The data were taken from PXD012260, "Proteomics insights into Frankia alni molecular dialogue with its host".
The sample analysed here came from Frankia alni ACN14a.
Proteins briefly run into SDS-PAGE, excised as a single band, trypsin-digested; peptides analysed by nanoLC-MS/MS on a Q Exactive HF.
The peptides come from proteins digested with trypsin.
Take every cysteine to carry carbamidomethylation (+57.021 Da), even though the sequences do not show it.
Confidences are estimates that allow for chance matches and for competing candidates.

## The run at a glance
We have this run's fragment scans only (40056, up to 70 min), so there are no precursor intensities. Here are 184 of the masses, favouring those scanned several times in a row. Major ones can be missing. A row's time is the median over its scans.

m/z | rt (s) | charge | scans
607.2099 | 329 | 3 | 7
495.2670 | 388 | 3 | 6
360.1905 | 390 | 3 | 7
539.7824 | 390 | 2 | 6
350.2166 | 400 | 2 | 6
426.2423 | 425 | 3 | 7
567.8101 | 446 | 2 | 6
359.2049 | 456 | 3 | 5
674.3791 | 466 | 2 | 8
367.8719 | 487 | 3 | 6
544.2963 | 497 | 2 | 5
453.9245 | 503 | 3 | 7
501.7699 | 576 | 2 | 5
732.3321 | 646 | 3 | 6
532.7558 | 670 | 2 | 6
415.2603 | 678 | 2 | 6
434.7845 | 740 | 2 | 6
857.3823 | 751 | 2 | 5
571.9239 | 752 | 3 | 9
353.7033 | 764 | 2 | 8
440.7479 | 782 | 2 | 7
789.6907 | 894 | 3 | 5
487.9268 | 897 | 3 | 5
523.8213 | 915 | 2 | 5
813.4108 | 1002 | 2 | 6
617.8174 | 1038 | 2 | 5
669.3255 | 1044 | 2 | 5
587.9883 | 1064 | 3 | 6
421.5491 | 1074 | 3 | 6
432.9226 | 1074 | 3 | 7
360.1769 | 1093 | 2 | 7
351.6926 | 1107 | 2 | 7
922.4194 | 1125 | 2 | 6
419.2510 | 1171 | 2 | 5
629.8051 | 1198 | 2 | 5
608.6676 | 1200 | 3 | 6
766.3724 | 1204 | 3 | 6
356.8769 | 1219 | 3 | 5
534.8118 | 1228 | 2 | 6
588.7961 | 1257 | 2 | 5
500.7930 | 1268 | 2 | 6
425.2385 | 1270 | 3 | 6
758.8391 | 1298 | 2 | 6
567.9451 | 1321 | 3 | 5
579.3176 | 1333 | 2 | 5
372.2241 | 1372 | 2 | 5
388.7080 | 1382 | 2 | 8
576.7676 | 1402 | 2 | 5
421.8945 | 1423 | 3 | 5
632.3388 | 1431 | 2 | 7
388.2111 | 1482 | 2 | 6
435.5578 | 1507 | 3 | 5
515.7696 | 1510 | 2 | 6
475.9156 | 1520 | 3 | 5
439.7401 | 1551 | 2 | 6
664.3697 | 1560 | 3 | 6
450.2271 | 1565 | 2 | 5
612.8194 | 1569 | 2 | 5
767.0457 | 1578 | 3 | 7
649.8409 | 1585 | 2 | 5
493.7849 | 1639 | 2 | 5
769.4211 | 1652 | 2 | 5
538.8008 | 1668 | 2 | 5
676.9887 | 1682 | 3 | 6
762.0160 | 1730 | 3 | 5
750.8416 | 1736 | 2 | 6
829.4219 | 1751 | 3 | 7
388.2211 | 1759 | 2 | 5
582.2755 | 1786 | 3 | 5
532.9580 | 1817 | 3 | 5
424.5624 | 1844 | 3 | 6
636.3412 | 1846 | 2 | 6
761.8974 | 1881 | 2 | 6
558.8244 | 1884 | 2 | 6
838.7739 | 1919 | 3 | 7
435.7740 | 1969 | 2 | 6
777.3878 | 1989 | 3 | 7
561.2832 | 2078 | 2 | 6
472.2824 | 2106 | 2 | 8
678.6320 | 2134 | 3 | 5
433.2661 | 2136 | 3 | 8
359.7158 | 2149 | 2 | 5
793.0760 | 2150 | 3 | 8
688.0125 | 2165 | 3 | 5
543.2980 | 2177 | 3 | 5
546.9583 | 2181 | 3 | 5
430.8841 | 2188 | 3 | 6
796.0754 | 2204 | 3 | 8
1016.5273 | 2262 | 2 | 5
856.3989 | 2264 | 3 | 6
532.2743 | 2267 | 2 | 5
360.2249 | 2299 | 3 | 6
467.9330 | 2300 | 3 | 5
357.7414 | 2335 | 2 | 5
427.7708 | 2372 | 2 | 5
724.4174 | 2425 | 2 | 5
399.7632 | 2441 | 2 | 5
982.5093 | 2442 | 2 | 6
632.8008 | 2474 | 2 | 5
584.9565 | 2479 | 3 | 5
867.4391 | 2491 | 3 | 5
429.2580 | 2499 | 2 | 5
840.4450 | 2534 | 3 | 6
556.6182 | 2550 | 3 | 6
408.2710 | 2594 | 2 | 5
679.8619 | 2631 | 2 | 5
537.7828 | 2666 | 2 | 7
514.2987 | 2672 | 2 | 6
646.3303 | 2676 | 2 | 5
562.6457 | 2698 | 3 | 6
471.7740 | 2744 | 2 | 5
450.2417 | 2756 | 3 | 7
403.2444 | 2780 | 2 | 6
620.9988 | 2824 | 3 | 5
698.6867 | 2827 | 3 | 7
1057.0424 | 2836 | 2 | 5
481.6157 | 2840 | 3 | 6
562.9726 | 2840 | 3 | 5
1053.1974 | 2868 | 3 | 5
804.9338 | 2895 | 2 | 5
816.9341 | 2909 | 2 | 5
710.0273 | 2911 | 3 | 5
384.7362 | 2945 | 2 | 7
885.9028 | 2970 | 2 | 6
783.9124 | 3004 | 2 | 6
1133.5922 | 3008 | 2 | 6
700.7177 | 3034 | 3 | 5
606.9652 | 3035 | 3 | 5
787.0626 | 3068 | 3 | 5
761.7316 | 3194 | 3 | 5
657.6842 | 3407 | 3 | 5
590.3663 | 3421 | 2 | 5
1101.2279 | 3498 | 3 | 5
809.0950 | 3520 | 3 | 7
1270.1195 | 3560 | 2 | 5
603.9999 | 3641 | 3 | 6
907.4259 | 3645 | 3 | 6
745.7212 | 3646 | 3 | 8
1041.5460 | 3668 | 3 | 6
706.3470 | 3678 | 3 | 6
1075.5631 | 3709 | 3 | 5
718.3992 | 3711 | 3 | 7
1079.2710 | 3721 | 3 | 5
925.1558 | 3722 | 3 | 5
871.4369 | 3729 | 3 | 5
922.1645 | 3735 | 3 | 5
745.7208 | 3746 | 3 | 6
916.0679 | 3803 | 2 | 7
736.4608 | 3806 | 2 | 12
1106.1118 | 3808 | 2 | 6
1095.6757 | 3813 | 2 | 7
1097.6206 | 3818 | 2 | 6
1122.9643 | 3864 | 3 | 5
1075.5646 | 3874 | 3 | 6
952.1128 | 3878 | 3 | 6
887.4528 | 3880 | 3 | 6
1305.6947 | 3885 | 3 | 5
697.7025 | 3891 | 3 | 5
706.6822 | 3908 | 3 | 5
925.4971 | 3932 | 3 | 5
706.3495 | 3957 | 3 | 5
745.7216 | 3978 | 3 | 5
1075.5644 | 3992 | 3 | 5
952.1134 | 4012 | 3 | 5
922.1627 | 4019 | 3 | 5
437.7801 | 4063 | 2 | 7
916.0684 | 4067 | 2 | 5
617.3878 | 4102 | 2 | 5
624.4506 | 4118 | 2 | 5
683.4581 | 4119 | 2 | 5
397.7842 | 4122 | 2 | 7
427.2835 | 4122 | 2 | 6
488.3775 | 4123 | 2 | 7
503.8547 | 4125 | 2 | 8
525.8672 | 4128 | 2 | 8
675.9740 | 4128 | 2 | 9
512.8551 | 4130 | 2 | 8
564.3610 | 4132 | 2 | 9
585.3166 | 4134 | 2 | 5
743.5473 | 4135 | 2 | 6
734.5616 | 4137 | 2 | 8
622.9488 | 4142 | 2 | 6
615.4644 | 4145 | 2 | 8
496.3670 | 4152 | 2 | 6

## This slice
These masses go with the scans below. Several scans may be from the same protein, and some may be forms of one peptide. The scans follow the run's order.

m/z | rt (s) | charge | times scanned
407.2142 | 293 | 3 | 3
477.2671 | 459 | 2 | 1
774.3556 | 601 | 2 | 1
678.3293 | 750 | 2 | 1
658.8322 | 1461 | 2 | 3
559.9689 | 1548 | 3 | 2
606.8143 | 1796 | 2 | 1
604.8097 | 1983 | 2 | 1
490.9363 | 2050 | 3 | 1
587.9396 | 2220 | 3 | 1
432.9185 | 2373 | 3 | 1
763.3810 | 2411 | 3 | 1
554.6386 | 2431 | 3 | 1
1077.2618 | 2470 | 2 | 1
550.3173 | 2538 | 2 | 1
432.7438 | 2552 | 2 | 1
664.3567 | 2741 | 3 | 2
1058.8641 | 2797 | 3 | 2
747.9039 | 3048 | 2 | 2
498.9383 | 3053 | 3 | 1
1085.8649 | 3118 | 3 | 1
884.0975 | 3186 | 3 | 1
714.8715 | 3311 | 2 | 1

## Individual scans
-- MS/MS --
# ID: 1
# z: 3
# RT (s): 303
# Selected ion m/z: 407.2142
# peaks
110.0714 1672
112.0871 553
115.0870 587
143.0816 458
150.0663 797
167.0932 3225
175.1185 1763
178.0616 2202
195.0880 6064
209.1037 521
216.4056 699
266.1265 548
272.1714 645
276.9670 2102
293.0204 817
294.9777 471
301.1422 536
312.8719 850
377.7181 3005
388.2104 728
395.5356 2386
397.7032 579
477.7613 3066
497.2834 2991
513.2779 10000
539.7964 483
First choice: GHAAETRPPGAR
How sure: highly likely, 90%
Alternatives: n/a
Explained peaks: {"immonium H": 110.0714, "immonium R-17": 112.0871, "AA-28 internal": 115.0870, "AA internal": 143.0816, "a2": 167.0932, "y1": 175.1185, "b2": 195.0880, "HA internal": 209.1037, "b3": 266.1265, "y7^2": 377.7181, "y11^3": 388.2104, "y9^2": 477.7613, "y5": 497.2834, "y10^2": 513.2779}

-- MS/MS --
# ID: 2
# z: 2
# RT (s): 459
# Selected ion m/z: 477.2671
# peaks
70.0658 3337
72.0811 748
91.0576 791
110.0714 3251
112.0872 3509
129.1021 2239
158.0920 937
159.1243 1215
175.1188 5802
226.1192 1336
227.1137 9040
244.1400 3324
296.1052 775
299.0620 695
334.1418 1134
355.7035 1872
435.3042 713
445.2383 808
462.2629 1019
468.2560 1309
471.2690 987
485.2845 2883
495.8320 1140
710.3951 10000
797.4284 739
First choice: SRPQPGVGR
How sure: more likely than not, 70%
Alternatives: n/a
Explained peaks: {"immonium P": 70.0658, "immonium V": 72.0811, "immonium R-17": 112.0872, "y1-17": 158.0920, "y1": 175.1188, "PQ internal": 226.1192, "b2-17": 227.1137, "b2": 244.1400, "y7^2": 355.7035, "precursor-18^2": 468.2560, "y5": 485.2845, "y7": 710.3951}

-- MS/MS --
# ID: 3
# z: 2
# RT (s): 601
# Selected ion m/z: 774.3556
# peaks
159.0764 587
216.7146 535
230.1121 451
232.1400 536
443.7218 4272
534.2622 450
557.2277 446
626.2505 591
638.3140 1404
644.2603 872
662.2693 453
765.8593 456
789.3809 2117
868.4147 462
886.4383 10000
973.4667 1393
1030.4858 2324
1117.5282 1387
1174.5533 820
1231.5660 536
First choice: TGASGGSGSPPGTAGSSGR
How sure: almost certain, 99%
Alternatives: n/a
Explained peaks: {"b2": 159.0764, "b3": 230.1121, "y2": 232.1400, "y10^2": 443.7218, "y6": 534.2622, "b8-18": 557.2277, "b9-18": 644.2603, "b9": 662.2693, "y9": 789.3809, "y10-18": 868.4147, "y10": 886.4383, "y11": 973.4667, "y12": 1030.4858, "y13": 1117.5282, "y14": 1174.5533, "y15": 1231.5660}

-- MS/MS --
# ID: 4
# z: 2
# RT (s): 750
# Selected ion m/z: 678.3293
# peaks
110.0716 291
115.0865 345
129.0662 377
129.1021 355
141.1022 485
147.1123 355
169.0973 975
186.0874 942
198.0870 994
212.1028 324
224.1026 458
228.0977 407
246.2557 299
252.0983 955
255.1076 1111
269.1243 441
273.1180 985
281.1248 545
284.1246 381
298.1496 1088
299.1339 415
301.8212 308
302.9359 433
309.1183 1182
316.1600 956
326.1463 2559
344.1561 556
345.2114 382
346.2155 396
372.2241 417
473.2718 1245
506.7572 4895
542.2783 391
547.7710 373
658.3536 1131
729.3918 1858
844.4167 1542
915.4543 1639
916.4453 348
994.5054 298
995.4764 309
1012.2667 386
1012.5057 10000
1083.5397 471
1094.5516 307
First choice: GAGSAPADAGQTGPAK
How sure: almost certain, 99%
Alternatives: n/a
Explained peaks: {"b2": 129.0662, "y1-18": 129.1021, "AP-28 internal": 141.1022, "y1": 147.1123, "AP internal": 169.0973, "b3": 186.0874, "b4-18": 255.1076, "b4": 273.1180, "PAD internal": 284.1246, "a5": 316.1600, "b5-18": 326.1463, "b5": 344.1561, "y4": 372.2241, "y5": 473.2718, "y11^2": 506.7572, "y12^2": 542.2783, "y7": 658.3536, "y8": 729.3918, "y9": 844.4167, "y10": 915.4543, "y11-18": 994.5054, "y11-17": 995.4764, "y11": 1012.5057, "y12": 1083.5397}

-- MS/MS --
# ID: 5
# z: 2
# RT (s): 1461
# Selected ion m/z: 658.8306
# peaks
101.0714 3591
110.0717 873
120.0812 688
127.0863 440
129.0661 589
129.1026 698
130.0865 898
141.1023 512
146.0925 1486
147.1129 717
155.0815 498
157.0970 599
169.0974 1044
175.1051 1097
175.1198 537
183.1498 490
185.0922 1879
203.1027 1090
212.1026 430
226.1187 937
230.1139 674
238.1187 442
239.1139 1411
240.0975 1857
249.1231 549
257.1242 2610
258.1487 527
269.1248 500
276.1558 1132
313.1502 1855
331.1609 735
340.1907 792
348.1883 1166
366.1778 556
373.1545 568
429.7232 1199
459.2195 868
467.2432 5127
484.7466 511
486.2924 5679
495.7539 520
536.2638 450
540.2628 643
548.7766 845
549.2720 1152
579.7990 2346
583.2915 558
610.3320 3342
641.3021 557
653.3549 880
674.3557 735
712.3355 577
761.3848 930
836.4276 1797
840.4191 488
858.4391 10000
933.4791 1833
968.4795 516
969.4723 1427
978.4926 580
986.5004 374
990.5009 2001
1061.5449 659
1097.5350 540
First choice: GTPAGPPEPPGSPR
How sure: almost certain, 99%
Alternatives: n/a
Explained peaks: {"y1": 175.1198, "PAG internal": 226.1187, "b3-18": 238.1187, "b5-18": 366.1778, "y9^2": 467.2432, "y10^2": 495.7539, "y12^2": 579.7990, "y6": 610.3320, "y8": 836.4276, "y9": 933.4791, "y10": 990.5009, "y11": 1061.5449}

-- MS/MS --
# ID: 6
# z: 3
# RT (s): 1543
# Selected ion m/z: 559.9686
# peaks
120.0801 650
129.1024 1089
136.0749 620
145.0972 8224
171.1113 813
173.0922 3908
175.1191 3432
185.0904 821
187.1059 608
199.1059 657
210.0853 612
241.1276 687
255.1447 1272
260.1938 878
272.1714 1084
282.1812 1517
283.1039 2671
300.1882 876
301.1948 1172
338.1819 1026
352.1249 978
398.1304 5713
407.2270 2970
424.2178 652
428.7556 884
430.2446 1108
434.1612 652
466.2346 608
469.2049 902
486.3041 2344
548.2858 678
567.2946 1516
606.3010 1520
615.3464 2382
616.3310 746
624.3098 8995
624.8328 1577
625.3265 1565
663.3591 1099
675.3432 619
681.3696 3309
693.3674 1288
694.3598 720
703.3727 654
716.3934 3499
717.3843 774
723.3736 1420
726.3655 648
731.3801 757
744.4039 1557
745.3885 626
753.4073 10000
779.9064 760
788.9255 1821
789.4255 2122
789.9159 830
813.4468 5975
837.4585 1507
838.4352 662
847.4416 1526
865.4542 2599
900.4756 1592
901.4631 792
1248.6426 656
First choice: TATRPPGPSPTETLPR
How sure: almost certain, 99%
Alternatives: n/a
Explained peaks: {"a2": 145.0972, "PT-28 internal": 171.1113, "b2": 173.0922, "y1": 175.1191, "PS internal": 185.0904, "PT internal": 199.1059, "y2-17": 255.1447, "y2": 272.1714, "y7^2": 407.2270, "b4": 430.2446, "y4": 486.3041, "y5": 615.3464, "y12^2": 624.8328, "b7-18": 663.3591, "b7": 681.3696, "y6": 716.3934, "y14-18^2": 744.4039, "y14^2": 753.4073, "y15^2": 788.9255, "y15^2 isotope": 789.4255, "y7": 813.4468, "a9": 837.4585, "b9-18": 847.4416, "b9": 865.4542, "y8": 900.4756}

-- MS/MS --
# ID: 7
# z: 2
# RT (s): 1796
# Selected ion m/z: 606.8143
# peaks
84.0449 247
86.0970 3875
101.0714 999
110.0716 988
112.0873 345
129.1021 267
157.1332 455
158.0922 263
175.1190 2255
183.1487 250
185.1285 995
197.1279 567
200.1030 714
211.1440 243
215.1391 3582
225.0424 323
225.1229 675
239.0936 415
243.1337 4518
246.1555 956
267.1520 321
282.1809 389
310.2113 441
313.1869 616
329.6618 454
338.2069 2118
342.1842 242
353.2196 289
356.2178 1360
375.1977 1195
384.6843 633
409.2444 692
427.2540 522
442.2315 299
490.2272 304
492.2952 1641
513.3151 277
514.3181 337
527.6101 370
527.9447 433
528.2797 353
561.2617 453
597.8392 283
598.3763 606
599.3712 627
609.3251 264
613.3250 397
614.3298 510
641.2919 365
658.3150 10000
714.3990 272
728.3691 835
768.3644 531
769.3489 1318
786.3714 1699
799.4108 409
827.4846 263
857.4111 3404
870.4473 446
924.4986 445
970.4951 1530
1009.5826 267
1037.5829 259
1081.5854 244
First choice: ELLAQPADEAR
How sure: almost certain, 99%
Alternatives: n/a
Explained peaks: {"immonium E-18": 84.0449, "immonium L/I": 86.0970, "immonium Q": 101.0714, "immonium R-17": 112.0873, "LA-28 internal": 157.1332, "y1-17": 158.0922, "y1": 175.1190, "LA internal": 185.1285, "AQ internal": 200.1030, "a2": 215.1391, "b2-18": 225.1229, "b2": 243.1337, "y2": 246.1555, "LAQ internal": 313.1869, "y6^2": 329.6618, "b3-18": 338.2069, "b3": 356.2178, "y3": 375.1977, "y7-18^2": 384.6843, "b4-18": 409.2444, "b4": 427.2540, "y4": 490.2272, "y5": 561.2617, "y6-17": 641.2919, "y6": 658.3150, "y7-18": 768.3644, "y7-17": 769.3489, "y7": 786.3714, "y8": 857.4111, "y9": 970.4951}
Likely interfering peptide: MPLAAPAAQADR [z=2] - b3 342.1842, y7 728.3691, y8 799.4108, y9 870.4473

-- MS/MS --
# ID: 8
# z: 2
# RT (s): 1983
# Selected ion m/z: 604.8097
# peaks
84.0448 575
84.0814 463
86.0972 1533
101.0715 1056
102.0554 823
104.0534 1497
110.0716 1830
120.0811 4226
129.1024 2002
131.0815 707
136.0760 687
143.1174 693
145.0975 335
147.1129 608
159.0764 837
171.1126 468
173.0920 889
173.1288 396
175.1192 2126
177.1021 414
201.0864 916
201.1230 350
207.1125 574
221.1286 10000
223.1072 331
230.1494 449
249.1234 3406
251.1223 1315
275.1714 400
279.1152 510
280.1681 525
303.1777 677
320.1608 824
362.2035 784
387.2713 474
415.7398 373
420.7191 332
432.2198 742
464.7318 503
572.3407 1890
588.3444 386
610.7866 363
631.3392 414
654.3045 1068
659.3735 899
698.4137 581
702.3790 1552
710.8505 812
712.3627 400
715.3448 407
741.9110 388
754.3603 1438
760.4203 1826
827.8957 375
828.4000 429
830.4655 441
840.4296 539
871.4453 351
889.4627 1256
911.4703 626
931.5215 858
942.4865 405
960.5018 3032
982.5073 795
First choice: TFAETSPLSGAK
How sure: almost certain, 99%
Alternatives: n/a
Explained peaks: {"immonium E-18": 84.0448, "immonium K-17": 84.0814, "immonium L/I": 86.0972, "immonium E": 102.0554, "immonium F": 120.0811, "y1-18": 129.1024, "y1": 147.1129, "AE-28 internal": 173.0920, "AE internal": 201.0864, "y2-17": 201.1230, "a2": 221.1286, "b2": 249.1234, "y3": 275.1714, "b3": 320.1608, "y4": 362.2035, "y6": 572.3407, "y7": 659.3735, "y8": 760.4203, "y9-18": 871.4453, "y9": 889.4627, "y10-18": 942.4865, "y10": 960.5018}
Likely interfering peptide: ASMTAEQLAAHDATLQR [z=3] - b2 159.0764, y1 175.1192, y2 303.1777, y5 588.3444, y7 840.4296, y8 911.4703, y9 982.5073

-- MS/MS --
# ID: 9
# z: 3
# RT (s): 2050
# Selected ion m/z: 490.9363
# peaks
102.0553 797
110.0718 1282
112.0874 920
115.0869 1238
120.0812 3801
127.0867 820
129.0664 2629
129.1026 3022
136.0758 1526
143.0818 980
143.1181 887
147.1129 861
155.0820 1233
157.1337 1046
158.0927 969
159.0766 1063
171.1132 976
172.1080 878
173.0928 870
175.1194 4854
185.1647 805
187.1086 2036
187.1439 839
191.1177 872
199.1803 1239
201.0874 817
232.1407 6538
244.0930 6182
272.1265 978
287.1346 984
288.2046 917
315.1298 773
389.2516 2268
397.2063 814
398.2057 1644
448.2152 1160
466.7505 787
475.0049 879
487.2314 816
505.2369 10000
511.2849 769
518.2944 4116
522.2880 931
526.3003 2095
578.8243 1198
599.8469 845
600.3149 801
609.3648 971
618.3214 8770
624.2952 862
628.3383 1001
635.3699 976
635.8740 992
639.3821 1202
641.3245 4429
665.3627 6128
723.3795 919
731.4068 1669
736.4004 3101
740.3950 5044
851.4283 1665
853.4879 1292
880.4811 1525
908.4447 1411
First choice: DVKPSNVLIGTDGR
How sure: almost certain, 99%
Alternatives: n/a
Explained peaks: {"immonium R-17": 112.0874, "IG-28 internal": 143.1181, "y1-17": 158.0927, "GT internal": 159.0766, "IG internal": 171.1132, "y1": 175.1194, "a2": 187.1086, "y2": 232.1407, "PSNV internal": 398.2057, "y4": 448.2152, "y5-18": 487.2314, "y5": 505.2369, "PSNVL internal": 511.2849, "y6-18": 600.3149, "y6": 618.3214, "b6-17": 624.2952, "b6": 641.3245, "y7": 731.4068, "b7": 740.3950}
Likely interfering peptide: AGDAFETLR [z=2] - b2 129.0664, b3 244.0930, y2 288.2046, b4 315.1298, y3 389.2516, y4 518.2944, y5 665.3627, y6 736.4004, y7 851.4283, y8 908.4447

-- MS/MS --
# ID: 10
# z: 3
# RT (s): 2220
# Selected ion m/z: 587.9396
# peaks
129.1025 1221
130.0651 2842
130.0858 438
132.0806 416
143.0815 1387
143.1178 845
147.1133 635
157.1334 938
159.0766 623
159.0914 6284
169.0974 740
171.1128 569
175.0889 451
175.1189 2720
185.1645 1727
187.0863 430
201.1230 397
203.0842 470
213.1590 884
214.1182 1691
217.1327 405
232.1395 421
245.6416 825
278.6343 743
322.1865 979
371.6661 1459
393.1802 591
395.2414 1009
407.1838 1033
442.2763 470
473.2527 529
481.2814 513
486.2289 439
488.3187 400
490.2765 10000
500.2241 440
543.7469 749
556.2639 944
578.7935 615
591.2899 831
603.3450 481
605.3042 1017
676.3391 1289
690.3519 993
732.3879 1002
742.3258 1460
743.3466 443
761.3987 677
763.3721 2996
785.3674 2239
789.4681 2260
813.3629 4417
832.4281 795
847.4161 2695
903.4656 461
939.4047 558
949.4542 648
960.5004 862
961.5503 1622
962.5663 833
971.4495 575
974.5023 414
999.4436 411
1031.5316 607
First choice: HRFDEGAWSADPAFR
How sure: almost certain, 99%
Alternatives: n/a
Explained peaks: {"SA internal": 159.0766, "immonium W": 159.0914, "PA internal": 169.0974, "y1": 175.1189, "y4^2": 245.6416, "b4^2": 278.6343, "y2": 322.1865, "b6^2": 371.6661, "b7^2": 407.1838, "y4-17": 473.2527, "y4": 490.2765, "b8^2": 500.2241, "b4": 556.2639, "y5": 605.3042, "y6": 676.3391, "b6": 742.3258, "y7": 763.3721, "a7": 785.3674, "b7": 813.3629, "y8": 949.4542, "a8": 971.4495, "b8": 999.4436}
Likely interfering peptide: AMAAAAVGPDFR [z=2] - b2 203.0842, y5 591.2899, y6 690.3519, y8 832.4281, y9 903.4656, y10 974.5023

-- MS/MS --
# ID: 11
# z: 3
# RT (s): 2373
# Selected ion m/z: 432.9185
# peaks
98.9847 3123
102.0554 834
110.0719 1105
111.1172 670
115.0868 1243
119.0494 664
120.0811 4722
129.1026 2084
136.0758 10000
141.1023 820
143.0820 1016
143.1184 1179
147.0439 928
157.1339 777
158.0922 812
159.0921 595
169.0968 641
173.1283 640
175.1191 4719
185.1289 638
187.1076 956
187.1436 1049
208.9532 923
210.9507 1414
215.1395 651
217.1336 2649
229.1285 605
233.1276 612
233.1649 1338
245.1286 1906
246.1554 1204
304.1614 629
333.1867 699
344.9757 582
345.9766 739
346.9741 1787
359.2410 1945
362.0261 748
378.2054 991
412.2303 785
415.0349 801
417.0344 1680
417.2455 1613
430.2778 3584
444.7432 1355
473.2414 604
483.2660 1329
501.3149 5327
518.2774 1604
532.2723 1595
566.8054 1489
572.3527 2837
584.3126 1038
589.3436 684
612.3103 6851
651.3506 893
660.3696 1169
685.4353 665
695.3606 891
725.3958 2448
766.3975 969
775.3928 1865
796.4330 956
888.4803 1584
First choice: RPSAAELAAALAR
How sure: almost certain, 99%
Alternatives: n/a
Explained peaks: {"immonium E": 102.0554, "y1-17": 158.0922, "y1": 175.1191, "y2-17": 229.1285, "y2": 246.1554, "y3": 359.2410, "b4": 412.2303, "y4": 430.2778, "b5": 483.2660, "y5": 501.3149, "y6": 572.3527, "a6": 584.3126, "b6": 612.3103, "y7": 685.4353, "b7": 725.3958, "b8": 796.4330}
Likely interfering peptide: YPFLDKDLER [z=3] - y2 304.1614, y3 417.2455, y4 532.2723, y5 660.3696, y6 775.3928, y7 888.4803

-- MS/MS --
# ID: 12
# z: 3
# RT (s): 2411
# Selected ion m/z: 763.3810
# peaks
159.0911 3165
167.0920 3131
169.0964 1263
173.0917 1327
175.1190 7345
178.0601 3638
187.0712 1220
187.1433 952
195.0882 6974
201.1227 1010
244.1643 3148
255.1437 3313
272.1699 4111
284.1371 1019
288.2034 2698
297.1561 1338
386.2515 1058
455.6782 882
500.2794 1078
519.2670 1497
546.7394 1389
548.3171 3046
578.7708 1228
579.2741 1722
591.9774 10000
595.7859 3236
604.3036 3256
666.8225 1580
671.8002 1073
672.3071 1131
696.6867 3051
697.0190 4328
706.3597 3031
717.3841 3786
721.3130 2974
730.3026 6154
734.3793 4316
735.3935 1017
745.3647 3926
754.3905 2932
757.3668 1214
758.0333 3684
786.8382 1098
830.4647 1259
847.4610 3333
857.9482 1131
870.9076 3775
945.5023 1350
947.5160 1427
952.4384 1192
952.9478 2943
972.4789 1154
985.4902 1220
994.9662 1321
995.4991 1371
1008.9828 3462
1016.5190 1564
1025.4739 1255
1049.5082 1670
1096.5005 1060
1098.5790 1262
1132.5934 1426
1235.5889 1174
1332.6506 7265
First choice: AEQADRERAEGEVLGEYLPR
How sure: highly likely, 90%
Alternatives: n/a
Explained peaks: {"a2": 173.0917, "y1": 175.1190, "y2-17": 255.1437, "y2": 272.1699, "y4": 548.3171, "b10^2": 578.7708, "b10^2 isotope": 579.2741, "b12^2": 671.8002, "b12^2 isotope": 672.3071, "y18^3": 696.6867, "y18^3 isotope": 697.0190, "y6": 734.3793, "precursor-18^3": 757.3668, "y7": 847.4610, "b16^2": 870.9076, "b17^2": 952.4384, "b18^2": 1008.9828, "y10": 1132.5934}
Likely interfering peptide: GEEGEHRDVTYADLLAETQR [z=3] - b2 187.0712, y5 604.3036, y6 717.3841, y7 830.4647, y8 945.5023

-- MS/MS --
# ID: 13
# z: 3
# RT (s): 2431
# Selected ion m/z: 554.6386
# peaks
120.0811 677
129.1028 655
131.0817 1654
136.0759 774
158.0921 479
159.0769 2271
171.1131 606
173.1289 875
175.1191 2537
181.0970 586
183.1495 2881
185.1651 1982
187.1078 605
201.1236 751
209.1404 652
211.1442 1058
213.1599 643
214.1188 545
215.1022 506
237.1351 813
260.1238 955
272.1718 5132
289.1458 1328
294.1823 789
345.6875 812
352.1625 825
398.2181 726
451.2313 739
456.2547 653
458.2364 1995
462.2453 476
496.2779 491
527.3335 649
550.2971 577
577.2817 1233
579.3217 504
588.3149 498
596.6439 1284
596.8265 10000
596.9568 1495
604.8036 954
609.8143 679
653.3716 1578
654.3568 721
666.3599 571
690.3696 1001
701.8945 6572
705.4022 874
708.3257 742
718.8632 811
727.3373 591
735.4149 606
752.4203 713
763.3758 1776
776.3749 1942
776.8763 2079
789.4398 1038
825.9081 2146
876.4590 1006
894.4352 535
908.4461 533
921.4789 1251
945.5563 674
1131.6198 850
First choice: SATPLPVRLPGDGEPR
How sure: almost certain, 99%
Alternatives: n/a
Explained peaks: {"a2": 131.0817, "y1-17": 158.0921, "b2": 159.0769, "y1": 175.1191, "PL-28 internal": 183.1495, "PL internal": 211.1442, "b3": 260.1238, "y2": 272.1718, "y4": 458.2364, "y11-17^2": 588.3149, "y11^2": 596.8265, "y12^2": 653.3716, "y13^2": 701.8945, "y7": 727.3373, "y14^2": 752.4203}

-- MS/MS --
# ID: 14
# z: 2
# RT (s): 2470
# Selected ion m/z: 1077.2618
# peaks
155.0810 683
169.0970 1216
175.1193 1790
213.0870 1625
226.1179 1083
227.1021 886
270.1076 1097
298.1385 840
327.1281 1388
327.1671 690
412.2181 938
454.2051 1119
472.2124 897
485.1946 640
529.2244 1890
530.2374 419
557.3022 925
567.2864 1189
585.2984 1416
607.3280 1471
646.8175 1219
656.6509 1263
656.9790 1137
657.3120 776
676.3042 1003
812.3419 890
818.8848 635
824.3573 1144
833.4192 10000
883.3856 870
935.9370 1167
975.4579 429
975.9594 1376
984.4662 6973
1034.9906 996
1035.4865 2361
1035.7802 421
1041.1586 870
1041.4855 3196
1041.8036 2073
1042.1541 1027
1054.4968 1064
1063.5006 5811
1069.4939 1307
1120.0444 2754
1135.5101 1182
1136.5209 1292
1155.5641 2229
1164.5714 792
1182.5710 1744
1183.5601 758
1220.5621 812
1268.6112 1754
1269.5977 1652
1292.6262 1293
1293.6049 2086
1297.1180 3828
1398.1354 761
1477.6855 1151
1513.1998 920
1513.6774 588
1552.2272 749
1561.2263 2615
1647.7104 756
First choice: no reliable match

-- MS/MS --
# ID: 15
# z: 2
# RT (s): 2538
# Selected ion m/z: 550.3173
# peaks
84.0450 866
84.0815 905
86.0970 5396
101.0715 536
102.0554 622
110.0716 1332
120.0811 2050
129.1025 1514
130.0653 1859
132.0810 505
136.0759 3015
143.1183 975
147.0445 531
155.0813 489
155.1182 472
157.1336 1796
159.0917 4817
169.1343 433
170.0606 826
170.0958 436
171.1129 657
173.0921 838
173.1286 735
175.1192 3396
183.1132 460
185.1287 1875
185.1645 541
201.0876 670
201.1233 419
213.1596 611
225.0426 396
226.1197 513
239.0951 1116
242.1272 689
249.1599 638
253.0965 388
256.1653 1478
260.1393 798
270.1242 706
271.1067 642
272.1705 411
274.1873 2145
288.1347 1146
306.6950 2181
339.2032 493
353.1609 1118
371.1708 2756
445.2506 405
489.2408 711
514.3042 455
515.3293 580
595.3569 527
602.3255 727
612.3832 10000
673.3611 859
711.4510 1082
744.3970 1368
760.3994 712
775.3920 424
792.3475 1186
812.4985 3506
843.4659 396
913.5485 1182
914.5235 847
First choice: WTTVPGAIVR
How sure: almost certain, 99%
Alternatives: n/a
Explained peaks: {"immonium L/I": 86.0970, "PG internal": 155.0813, "AI-28 internal": 157.1336, "immonium W": 159.0917, "TV-28 internal": 173.1286, "y1": 175.1192, "TV-18 internal": 183.1132, "AI internal": 185.1287, "IV-28 internal": 185.1645, "TV internal": 201.1233, "IV internal": 213.1596, "PGA internal": 226.1197, "a2": 260.1393, "b2-18": 270.1242, "y2": 274.1873, "b2": 288.1347, "y6^2": 306.6950, "PGAI internal": 339.2032, "b3-18": 371.1708, "y5": 515.3293, "y6-17": 595.3569, "y6": 612.3832, "y7": 711.4510, "y8": 812.4985, "y9": 913.5485}

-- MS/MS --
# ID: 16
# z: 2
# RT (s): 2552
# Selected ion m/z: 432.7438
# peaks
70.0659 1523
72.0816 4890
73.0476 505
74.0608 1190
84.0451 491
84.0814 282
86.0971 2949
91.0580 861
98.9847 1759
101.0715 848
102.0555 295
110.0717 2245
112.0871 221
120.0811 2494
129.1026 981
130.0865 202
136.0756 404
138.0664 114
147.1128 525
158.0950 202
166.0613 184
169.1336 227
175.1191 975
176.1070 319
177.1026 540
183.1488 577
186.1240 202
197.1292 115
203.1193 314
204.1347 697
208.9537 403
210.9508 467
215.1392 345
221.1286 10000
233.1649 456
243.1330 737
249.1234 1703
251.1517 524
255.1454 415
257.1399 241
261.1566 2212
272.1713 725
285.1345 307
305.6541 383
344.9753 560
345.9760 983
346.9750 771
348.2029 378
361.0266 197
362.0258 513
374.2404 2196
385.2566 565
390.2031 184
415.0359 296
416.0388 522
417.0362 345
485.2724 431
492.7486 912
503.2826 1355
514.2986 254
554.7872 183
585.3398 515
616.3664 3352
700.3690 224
First choice: TFLELGGK
How sure: almost certain, 99%
Alternatives: n/a
Explained peaks: {"a1": 74.0608, "immonium E-18": 84.0451, "immonium K-17": 84.0814, "immonium L/I": 86.0971, "immonium E": 102.0555, "immonium F": 120.0811, "y1-18": 129.1026, "y1-17": 130.0865, "y1": 147.1128, "y2-18": 186.1240, "y2": 204.1347, "LE-28 internal": 215.1392, "a2": 221.1286, "LE internal": 243.1330, "b2": 249.1234, "y3": 261.1566, "y4": 374.2404, "FLE internal": 390.2031, "y5-18": 485.2724, "y5": 503.2826, "y6": 616.3664, "b7-18": 700.3690}

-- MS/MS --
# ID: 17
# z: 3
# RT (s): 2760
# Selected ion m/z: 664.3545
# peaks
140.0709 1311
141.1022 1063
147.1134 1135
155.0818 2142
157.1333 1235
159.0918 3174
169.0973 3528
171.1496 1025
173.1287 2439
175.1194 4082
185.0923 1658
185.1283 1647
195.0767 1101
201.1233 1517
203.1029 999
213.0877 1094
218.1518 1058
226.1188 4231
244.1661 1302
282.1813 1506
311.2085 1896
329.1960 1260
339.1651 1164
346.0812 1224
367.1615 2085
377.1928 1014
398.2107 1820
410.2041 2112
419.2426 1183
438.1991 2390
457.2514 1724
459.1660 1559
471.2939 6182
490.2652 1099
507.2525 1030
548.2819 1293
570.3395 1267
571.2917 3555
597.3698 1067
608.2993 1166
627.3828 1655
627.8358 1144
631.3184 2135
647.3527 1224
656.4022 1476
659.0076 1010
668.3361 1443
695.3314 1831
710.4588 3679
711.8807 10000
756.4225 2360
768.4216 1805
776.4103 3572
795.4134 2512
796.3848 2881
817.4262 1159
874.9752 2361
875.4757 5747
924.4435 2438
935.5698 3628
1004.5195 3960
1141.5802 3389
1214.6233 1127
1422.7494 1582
First choice: ETGPALPAIHEVGCTAVLR
How sure: highly likely, 90%
Alternatives: n/a
Explained peaks: {"y1": 175.1194, "a2": 203.1029, "b2-18": 213.0877, "GPA internal": 226.1188, "PAL internal": 282.1813, "b4-18": 367.1615, "PAIH internal": 419.2426, "b5-18": 438.1991, "PAIHE internal": 548.2819, "y10^2": 571.2917, "y11^2": 627.8358, "PAIHEV internal": 647.3527, "y13^2": 711.8807, "y14^2": 768.4216, "y7": 776.4103, "y8": 875.4757, "y9": 1004.5195, "y10": 1141.5802, "y13": 1422.7494}

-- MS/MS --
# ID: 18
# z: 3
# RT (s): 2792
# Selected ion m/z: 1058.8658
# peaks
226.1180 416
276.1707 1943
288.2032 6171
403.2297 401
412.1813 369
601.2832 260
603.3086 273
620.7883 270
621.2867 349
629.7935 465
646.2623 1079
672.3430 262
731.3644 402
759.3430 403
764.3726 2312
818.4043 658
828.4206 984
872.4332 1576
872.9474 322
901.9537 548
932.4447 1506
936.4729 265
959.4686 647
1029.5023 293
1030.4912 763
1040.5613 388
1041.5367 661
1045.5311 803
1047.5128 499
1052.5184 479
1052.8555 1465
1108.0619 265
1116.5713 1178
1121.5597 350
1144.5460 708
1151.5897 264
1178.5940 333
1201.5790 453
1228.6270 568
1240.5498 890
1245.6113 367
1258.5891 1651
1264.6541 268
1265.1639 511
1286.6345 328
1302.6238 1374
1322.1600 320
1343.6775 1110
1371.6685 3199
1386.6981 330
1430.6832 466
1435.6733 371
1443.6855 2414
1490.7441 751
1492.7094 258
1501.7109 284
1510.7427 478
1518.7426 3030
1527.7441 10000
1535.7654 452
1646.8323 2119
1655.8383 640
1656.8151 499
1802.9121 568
First choice: unknown

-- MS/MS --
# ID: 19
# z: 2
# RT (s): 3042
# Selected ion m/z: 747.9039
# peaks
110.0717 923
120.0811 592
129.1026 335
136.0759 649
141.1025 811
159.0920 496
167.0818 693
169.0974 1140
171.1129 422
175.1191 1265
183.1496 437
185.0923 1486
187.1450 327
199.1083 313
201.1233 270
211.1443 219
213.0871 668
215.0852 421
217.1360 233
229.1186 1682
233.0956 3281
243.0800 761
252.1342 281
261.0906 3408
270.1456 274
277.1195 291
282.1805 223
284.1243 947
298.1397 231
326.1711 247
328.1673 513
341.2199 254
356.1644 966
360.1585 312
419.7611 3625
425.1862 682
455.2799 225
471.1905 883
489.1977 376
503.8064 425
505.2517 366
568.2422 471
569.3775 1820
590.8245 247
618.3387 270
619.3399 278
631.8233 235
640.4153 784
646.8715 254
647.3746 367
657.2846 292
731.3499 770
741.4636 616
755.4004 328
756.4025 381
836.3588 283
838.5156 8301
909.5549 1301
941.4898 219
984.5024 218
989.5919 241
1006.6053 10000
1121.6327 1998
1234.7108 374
First choice: EMIDPAPTAPLAIR
How sure: almost certain, 99%
Alternatives: n/a
Explained peaks: {"PA-28 internal": 141.1025, "PA internal": 169.0974, "PT-28 internal": 171.1129, "y1": 175.1191, "PL-28 internal": 183.1496, "DP-28 internal": 185.0923, "PT internal": 199.1083, "ID-28 internal": 201.1233, "PL internal": 211.1443, "DP internal": 213.0871, "ID internal": 229.1186, "a2": 233.0956, "b2-18": 243.0800, "APT-18 internal": 252.1342, "b2": 261.0906, "APT internal": 270.1456, "APL internal": 282.1805, "DPA internal": 284.1243, "IDP internal": 326.1711, "b3-18": 356.1644, "MID internal": 360.1585, "y8^2": 419.7611, "y9^2": 455.2799, "b4-18": 471.1905, "b4": 489.1977, "y10^2": 503.8064, "b5-18": 568.2422, "y5": 569.3775, "y6": 640.4153, "y7": 741.4636, "y8": 838.5156, "y9": 909.5549, "y10": 1006.6053, "y11": 1121.6327, "y12": 1234.7108}

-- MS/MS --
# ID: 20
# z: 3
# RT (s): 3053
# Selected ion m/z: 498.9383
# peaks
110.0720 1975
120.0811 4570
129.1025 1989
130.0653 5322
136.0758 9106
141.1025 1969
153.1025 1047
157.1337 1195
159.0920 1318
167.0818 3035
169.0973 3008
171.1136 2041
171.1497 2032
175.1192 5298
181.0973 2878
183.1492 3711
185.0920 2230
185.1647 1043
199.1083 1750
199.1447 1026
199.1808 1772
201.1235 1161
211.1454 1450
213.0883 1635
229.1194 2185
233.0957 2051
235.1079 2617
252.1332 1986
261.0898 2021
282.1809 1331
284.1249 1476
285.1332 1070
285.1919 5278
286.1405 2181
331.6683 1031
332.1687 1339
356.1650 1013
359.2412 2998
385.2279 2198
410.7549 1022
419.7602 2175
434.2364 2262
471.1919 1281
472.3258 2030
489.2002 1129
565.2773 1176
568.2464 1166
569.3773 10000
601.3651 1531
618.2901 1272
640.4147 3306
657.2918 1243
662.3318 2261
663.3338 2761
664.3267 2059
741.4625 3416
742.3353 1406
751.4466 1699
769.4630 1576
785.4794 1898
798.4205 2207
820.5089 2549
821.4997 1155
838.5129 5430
The same neutral mass as scan 19, at another charge and at about the same time. Shared peaks include scan 19's b2, b4, y1, y5, y6, y7, y8 and y8^2.
First choice: EMIDPAPTAPLAIR
How sure: almost certain, 99%
Alternatives: n/a
Explained peaks: {"y1": 175.1192, "a2": 233.0957, "b2": 261.0898, "APL internal": 282.1809, "DPA internal": 284.1249, "y5^2": 285.1919, "b3-18": 356.1650, "y3": 359.2412, "y8-18^2": 410.7549, "y8^2": 419.7602, "b4-18": 471.1919, "y4": 472.3258, "b4": 489.2002, "b5-18": 568.2464, "y5": 569.3773, "y6": 640.4147, "b6": 657.2918, "y7": 741.4625, "y8-18": 820.5089, "y8": 838.5129}

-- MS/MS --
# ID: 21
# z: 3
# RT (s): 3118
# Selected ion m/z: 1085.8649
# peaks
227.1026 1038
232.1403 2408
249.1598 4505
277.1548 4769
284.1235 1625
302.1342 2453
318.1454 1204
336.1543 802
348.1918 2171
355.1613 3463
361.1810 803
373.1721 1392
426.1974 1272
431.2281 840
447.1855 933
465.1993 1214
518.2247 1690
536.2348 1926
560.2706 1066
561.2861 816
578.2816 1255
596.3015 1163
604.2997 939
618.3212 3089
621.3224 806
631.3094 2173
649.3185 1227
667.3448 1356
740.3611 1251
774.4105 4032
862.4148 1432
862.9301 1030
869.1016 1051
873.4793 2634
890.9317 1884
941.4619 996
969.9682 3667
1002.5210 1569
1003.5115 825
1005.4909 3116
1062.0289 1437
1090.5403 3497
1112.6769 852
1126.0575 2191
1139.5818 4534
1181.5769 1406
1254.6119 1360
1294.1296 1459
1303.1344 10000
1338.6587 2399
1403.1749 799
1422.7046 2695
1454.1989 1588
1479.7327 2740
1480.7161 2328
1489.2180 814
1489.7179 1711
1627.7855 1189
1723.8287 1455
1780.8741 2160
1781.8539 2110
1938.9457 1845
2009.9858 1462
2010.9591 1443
First choice: IYATEAPEQAGLAGTGPFGPADHEVGVGSLEGR with an M+2 precursor
How sure: almost certain, 99%
Alternatives: n/a
Explained peaks: {"PE internal": 227.1026, "y2": 232.1403, "a2": 249.1598, "b2": 277.1548, "PAD internal": 284.1235, "ATE internal": 302.1342, "YAT-18 internal": 318.1454, "YAT internal": 336.1543, "b3": 348.1918, "PEQ internal": 355.1613, "y3": 361.1810, "ATEA internal": 373.1721, "APEQ internal": 426.1974, "b4-18": 431.2281, "YATE internal": 465.1993, "b5-18": 560.2706, "y11-18^2": 561.2861, "b5": 578.2816, "PEQAGL internal": 596.3015, "y6": 618.3212, "a6": 621.3224, "b6-18": 631.3094, "b6": 649.3185, "y15^2": 740.3611, "y8": 774.4105, "y9": 873.4793, "y18^2": 890.9317, "y19^2": 941.4619, "y20^2": 969.9682, "y10": 1002.5210, "y21^2": 1005.4909, "y22^2": 1062.0289, "y23^2": 1090.5403, "y24^2": 1126.0575, "y11": 1139.5818, "y25-17^2": 1181.5769, "y12": 1254.6119, "y27-18^2": 1294.1296, "y27^2": 1303.1344, "y28^2": 1338.6587, "y29^2": 1403.1749, "y14": 1422.7046, "y31-17^2": 1480.7161, "y31^2": 1489.2180, "y31^2 isotope": 1489.7179, "b17": 1627.7855, "y17": 1723.8287, "y18": 1780.8741, "y20": 1938.9457}

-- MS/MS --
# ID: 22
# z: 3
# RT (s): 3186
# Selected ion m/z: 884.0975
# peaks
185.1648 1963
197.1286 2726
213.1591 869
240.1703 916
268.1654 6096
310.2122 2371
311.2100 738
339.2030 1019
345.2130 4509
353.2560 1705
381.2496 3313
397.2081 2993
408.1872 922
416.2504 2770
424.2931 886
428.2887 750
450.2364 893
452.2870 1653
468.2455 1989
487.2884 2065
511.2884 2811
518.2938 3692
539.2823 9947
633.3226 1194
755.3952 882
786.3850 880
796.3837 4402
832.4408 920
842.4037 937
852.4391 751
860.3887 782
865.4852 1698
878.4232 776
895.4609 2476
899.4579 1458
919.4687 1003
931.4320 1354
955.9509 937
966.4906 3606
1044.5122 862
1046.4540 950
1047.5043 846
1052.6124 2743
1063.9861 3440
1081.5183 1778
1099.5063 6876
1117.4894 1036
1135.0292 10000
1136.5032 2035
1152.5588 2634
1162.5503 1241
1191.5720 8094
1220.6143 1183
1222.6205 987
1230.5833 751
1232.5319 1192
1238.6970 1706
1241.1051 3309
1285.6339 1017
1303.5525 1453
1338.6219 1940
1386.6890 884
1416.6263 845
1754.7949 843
First choice: LRDAGSGELWAGQFDQSGIECVVR
How sure: highly likely, 90%
Alternatives: n/a
Explained peaks: {"b9^2": 450.2364, "b8": 786.3850, "y7": 832.4408, "precursor-17^3": 878.4232, "b9": 899.4579, "y8": 919.4687, "y9": 1047.5043, "y10": 1162.5503}

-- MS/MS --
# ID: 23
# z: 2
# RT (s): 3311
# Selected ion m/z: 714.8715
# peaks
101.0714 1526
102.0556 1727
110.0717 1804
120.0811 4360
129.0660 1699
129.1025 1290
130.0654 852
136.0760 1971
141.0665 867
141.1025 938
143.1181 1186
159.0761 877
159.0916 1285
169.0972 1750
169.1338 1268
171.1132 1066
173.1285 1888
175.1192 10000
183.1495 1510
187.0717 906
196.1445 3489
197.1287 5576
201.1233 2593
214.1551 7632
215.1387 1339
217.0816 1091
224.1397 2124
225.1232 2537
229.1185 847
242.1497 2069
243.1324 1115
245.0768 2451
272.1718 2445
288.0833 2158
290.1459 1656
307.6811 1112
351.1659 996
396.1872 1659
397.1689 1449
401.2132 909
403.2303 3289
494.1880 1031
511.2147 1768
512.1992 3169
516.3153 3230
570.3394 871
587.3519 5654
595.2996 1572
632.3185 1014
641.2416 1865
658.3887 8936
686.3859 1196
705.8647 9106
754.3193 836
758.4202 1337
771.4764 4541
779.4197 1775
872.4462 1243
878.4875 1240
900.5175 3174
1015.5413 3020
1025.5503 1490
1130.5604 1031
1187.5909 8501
First choice: QLGDDELAAIIDR
How sure: almost certain, 99%
Alternatives: n/a
Explained peaks: {"a1": 101.0714, "immonium E": 102.0556, "LG-28 internal": 143.1181, "LG internal": 171.1132, "y1": 175.1192, "ID-28 internal": 201.1233, "a2": 214.1551, "EL-28 internal": 215.1387, "DE-28 internal": 217.0816, "b2-18": 224.1397, "b2-17": 225.1232, "ID internal": 229.1185, "b2": 242.1497, "EL internal": 243.1324, "DE internal": 245.0768, "GDD internal": 288.0833, "y2": 290.1459, "b4-18": 396.1872, "b4-17": 397.1689, "y3": 403.2303, "b5-18": 511.2147, "b5-17": 512.1992, "y4": 516.3153, "y5": 587.3519, "b6-17": 641.2416, "y6": 658.3887, "precursor-18^2": 705.8647, "b7-17": 754.3193, "y7": 771.4764, "y8": 900.5175, "y9": 1015.5413, "y10": 1130.5604, "y11": 1187.5909}

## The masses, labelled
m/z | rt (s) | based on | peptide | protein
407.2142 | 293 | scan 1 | GHAAETRPPGAR | Protein kinase domain-containing protein (Q0RFF1)
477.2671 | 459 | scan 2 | SRPQPGVGR (uncertain) | non-specific serine/threonine protein kinase (Q0RSN5), if the peptide is right
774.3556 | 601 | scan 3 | TGASGGSGSPPGTAGSSGR | Protein kinase domain-containing protein (Q0RFF1)
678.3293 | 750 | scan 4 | GAGSAPADAGQTGPAK | Protein kinase domain-containing protein (Q0RFF1)
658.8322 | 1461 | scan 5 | GTPAGPPEPPGSPR | Protein kinase domain-containing protein (Q0RFF1)
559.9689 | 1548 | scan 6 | TATRPPGPSPTETLPR | Protein kinase domain-containing protein (Q0RFF1)
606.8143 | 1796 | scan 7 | ELLAQPADEAR | Endopeptidase (Q0RNM2)
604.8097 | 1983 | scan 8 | TFAETSPLSGAK | non-specific serine/threonine protein kinase (Q0RSN5)
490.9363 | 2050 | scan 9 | DVKPSNVLIGTDGR | non-specific serine/threonine protein kinase (Q0RSN5)
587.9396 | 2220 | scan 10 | HRFDEGAWSADPAFR | Aldehyde dehydrogenase (Q0RQX6)
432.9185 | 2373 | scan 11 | RPSAAELAAALAR | Protein kinase domain-containing protein (Q0RFF1)
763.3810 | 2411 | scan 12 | AEQADRERAEGEVLGEYLPR | GatB/YqeY domain-containing protein (Q0RBL6)
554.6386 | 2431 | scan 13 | SATPLPVRLPGDGEPR | Protein kinase domain-containing protein (Q0RFF1)
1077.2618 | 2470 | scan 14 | not assigned | -
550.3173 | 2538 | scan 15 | WTTVPGAIVR | non-specific serine/threonine protein kinase (Q0RSN5)
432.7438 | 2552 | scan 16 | TFLELGGK | Aldehyde dehydrogenase (Q0RQX6)
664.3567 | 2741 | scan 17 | ETGPALPAIHEVGCTAVLR | Endopeptidase (Q0RNM2)
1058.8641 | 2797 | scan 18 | not assigned | -
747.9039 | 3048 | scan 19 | EMIDPAPTAPLAIR | atpB
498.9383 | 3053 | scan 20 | EMIDPAPTAPLAIR | atpB
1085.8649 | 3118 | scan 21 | IYATEAPEQAGLAGTGPFGPADHEVGVGSLEGR with an M+2 precursor | non-specific serine/threonine protein kinase (Q0RSN5)
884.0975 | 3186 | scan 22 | LRDAGSGELWAGQFDQSGIECVVR | Protein kinase domain-containing protein (Q0RFF1)
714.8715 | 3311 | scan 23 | QLGDDELAAIIDR | GatB/YqeY domain-containing protein (Q0RBL6)

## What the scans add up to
- Scans 1, 3, 4, 5, 6, 11, 13 and 22: 8 peptides of Protein kinase domain-containing protein (FRAAL5154, Q0RFF1). These scans cover residues 37-60, 232-276, 283-308, 413-428 and 466-484 of its 709 residues.
- Scans 7 and 17: 2 peptides of Endopeptidase (FRAAL2215, Q0RNM2). These scans cover residues 35-45 and 57-75 of its 224 residues.
- Scans 8, 9, 15 and 21: 4 peptides of non-specific serine/threonine protein kinase (FRAAL0753, Q0RSN5). These scans cover residues 143-156, 572-583 and 654-696 of its 740 residues. Scan 2 may belong here too.
- Scans 10 and 16: 2 peptides of Aldehyde dehydrogenase (FRAAL1388, Q0RQX6). These scans cover residues 53-67 and 253-260 of its 485 residues.
- Scans 12 and 23: 2 peptides of GatB/YqeY domain-containing protein (FRAAL6545, Q0RBL6). These scans cover residues 84-116 of its 160 residues.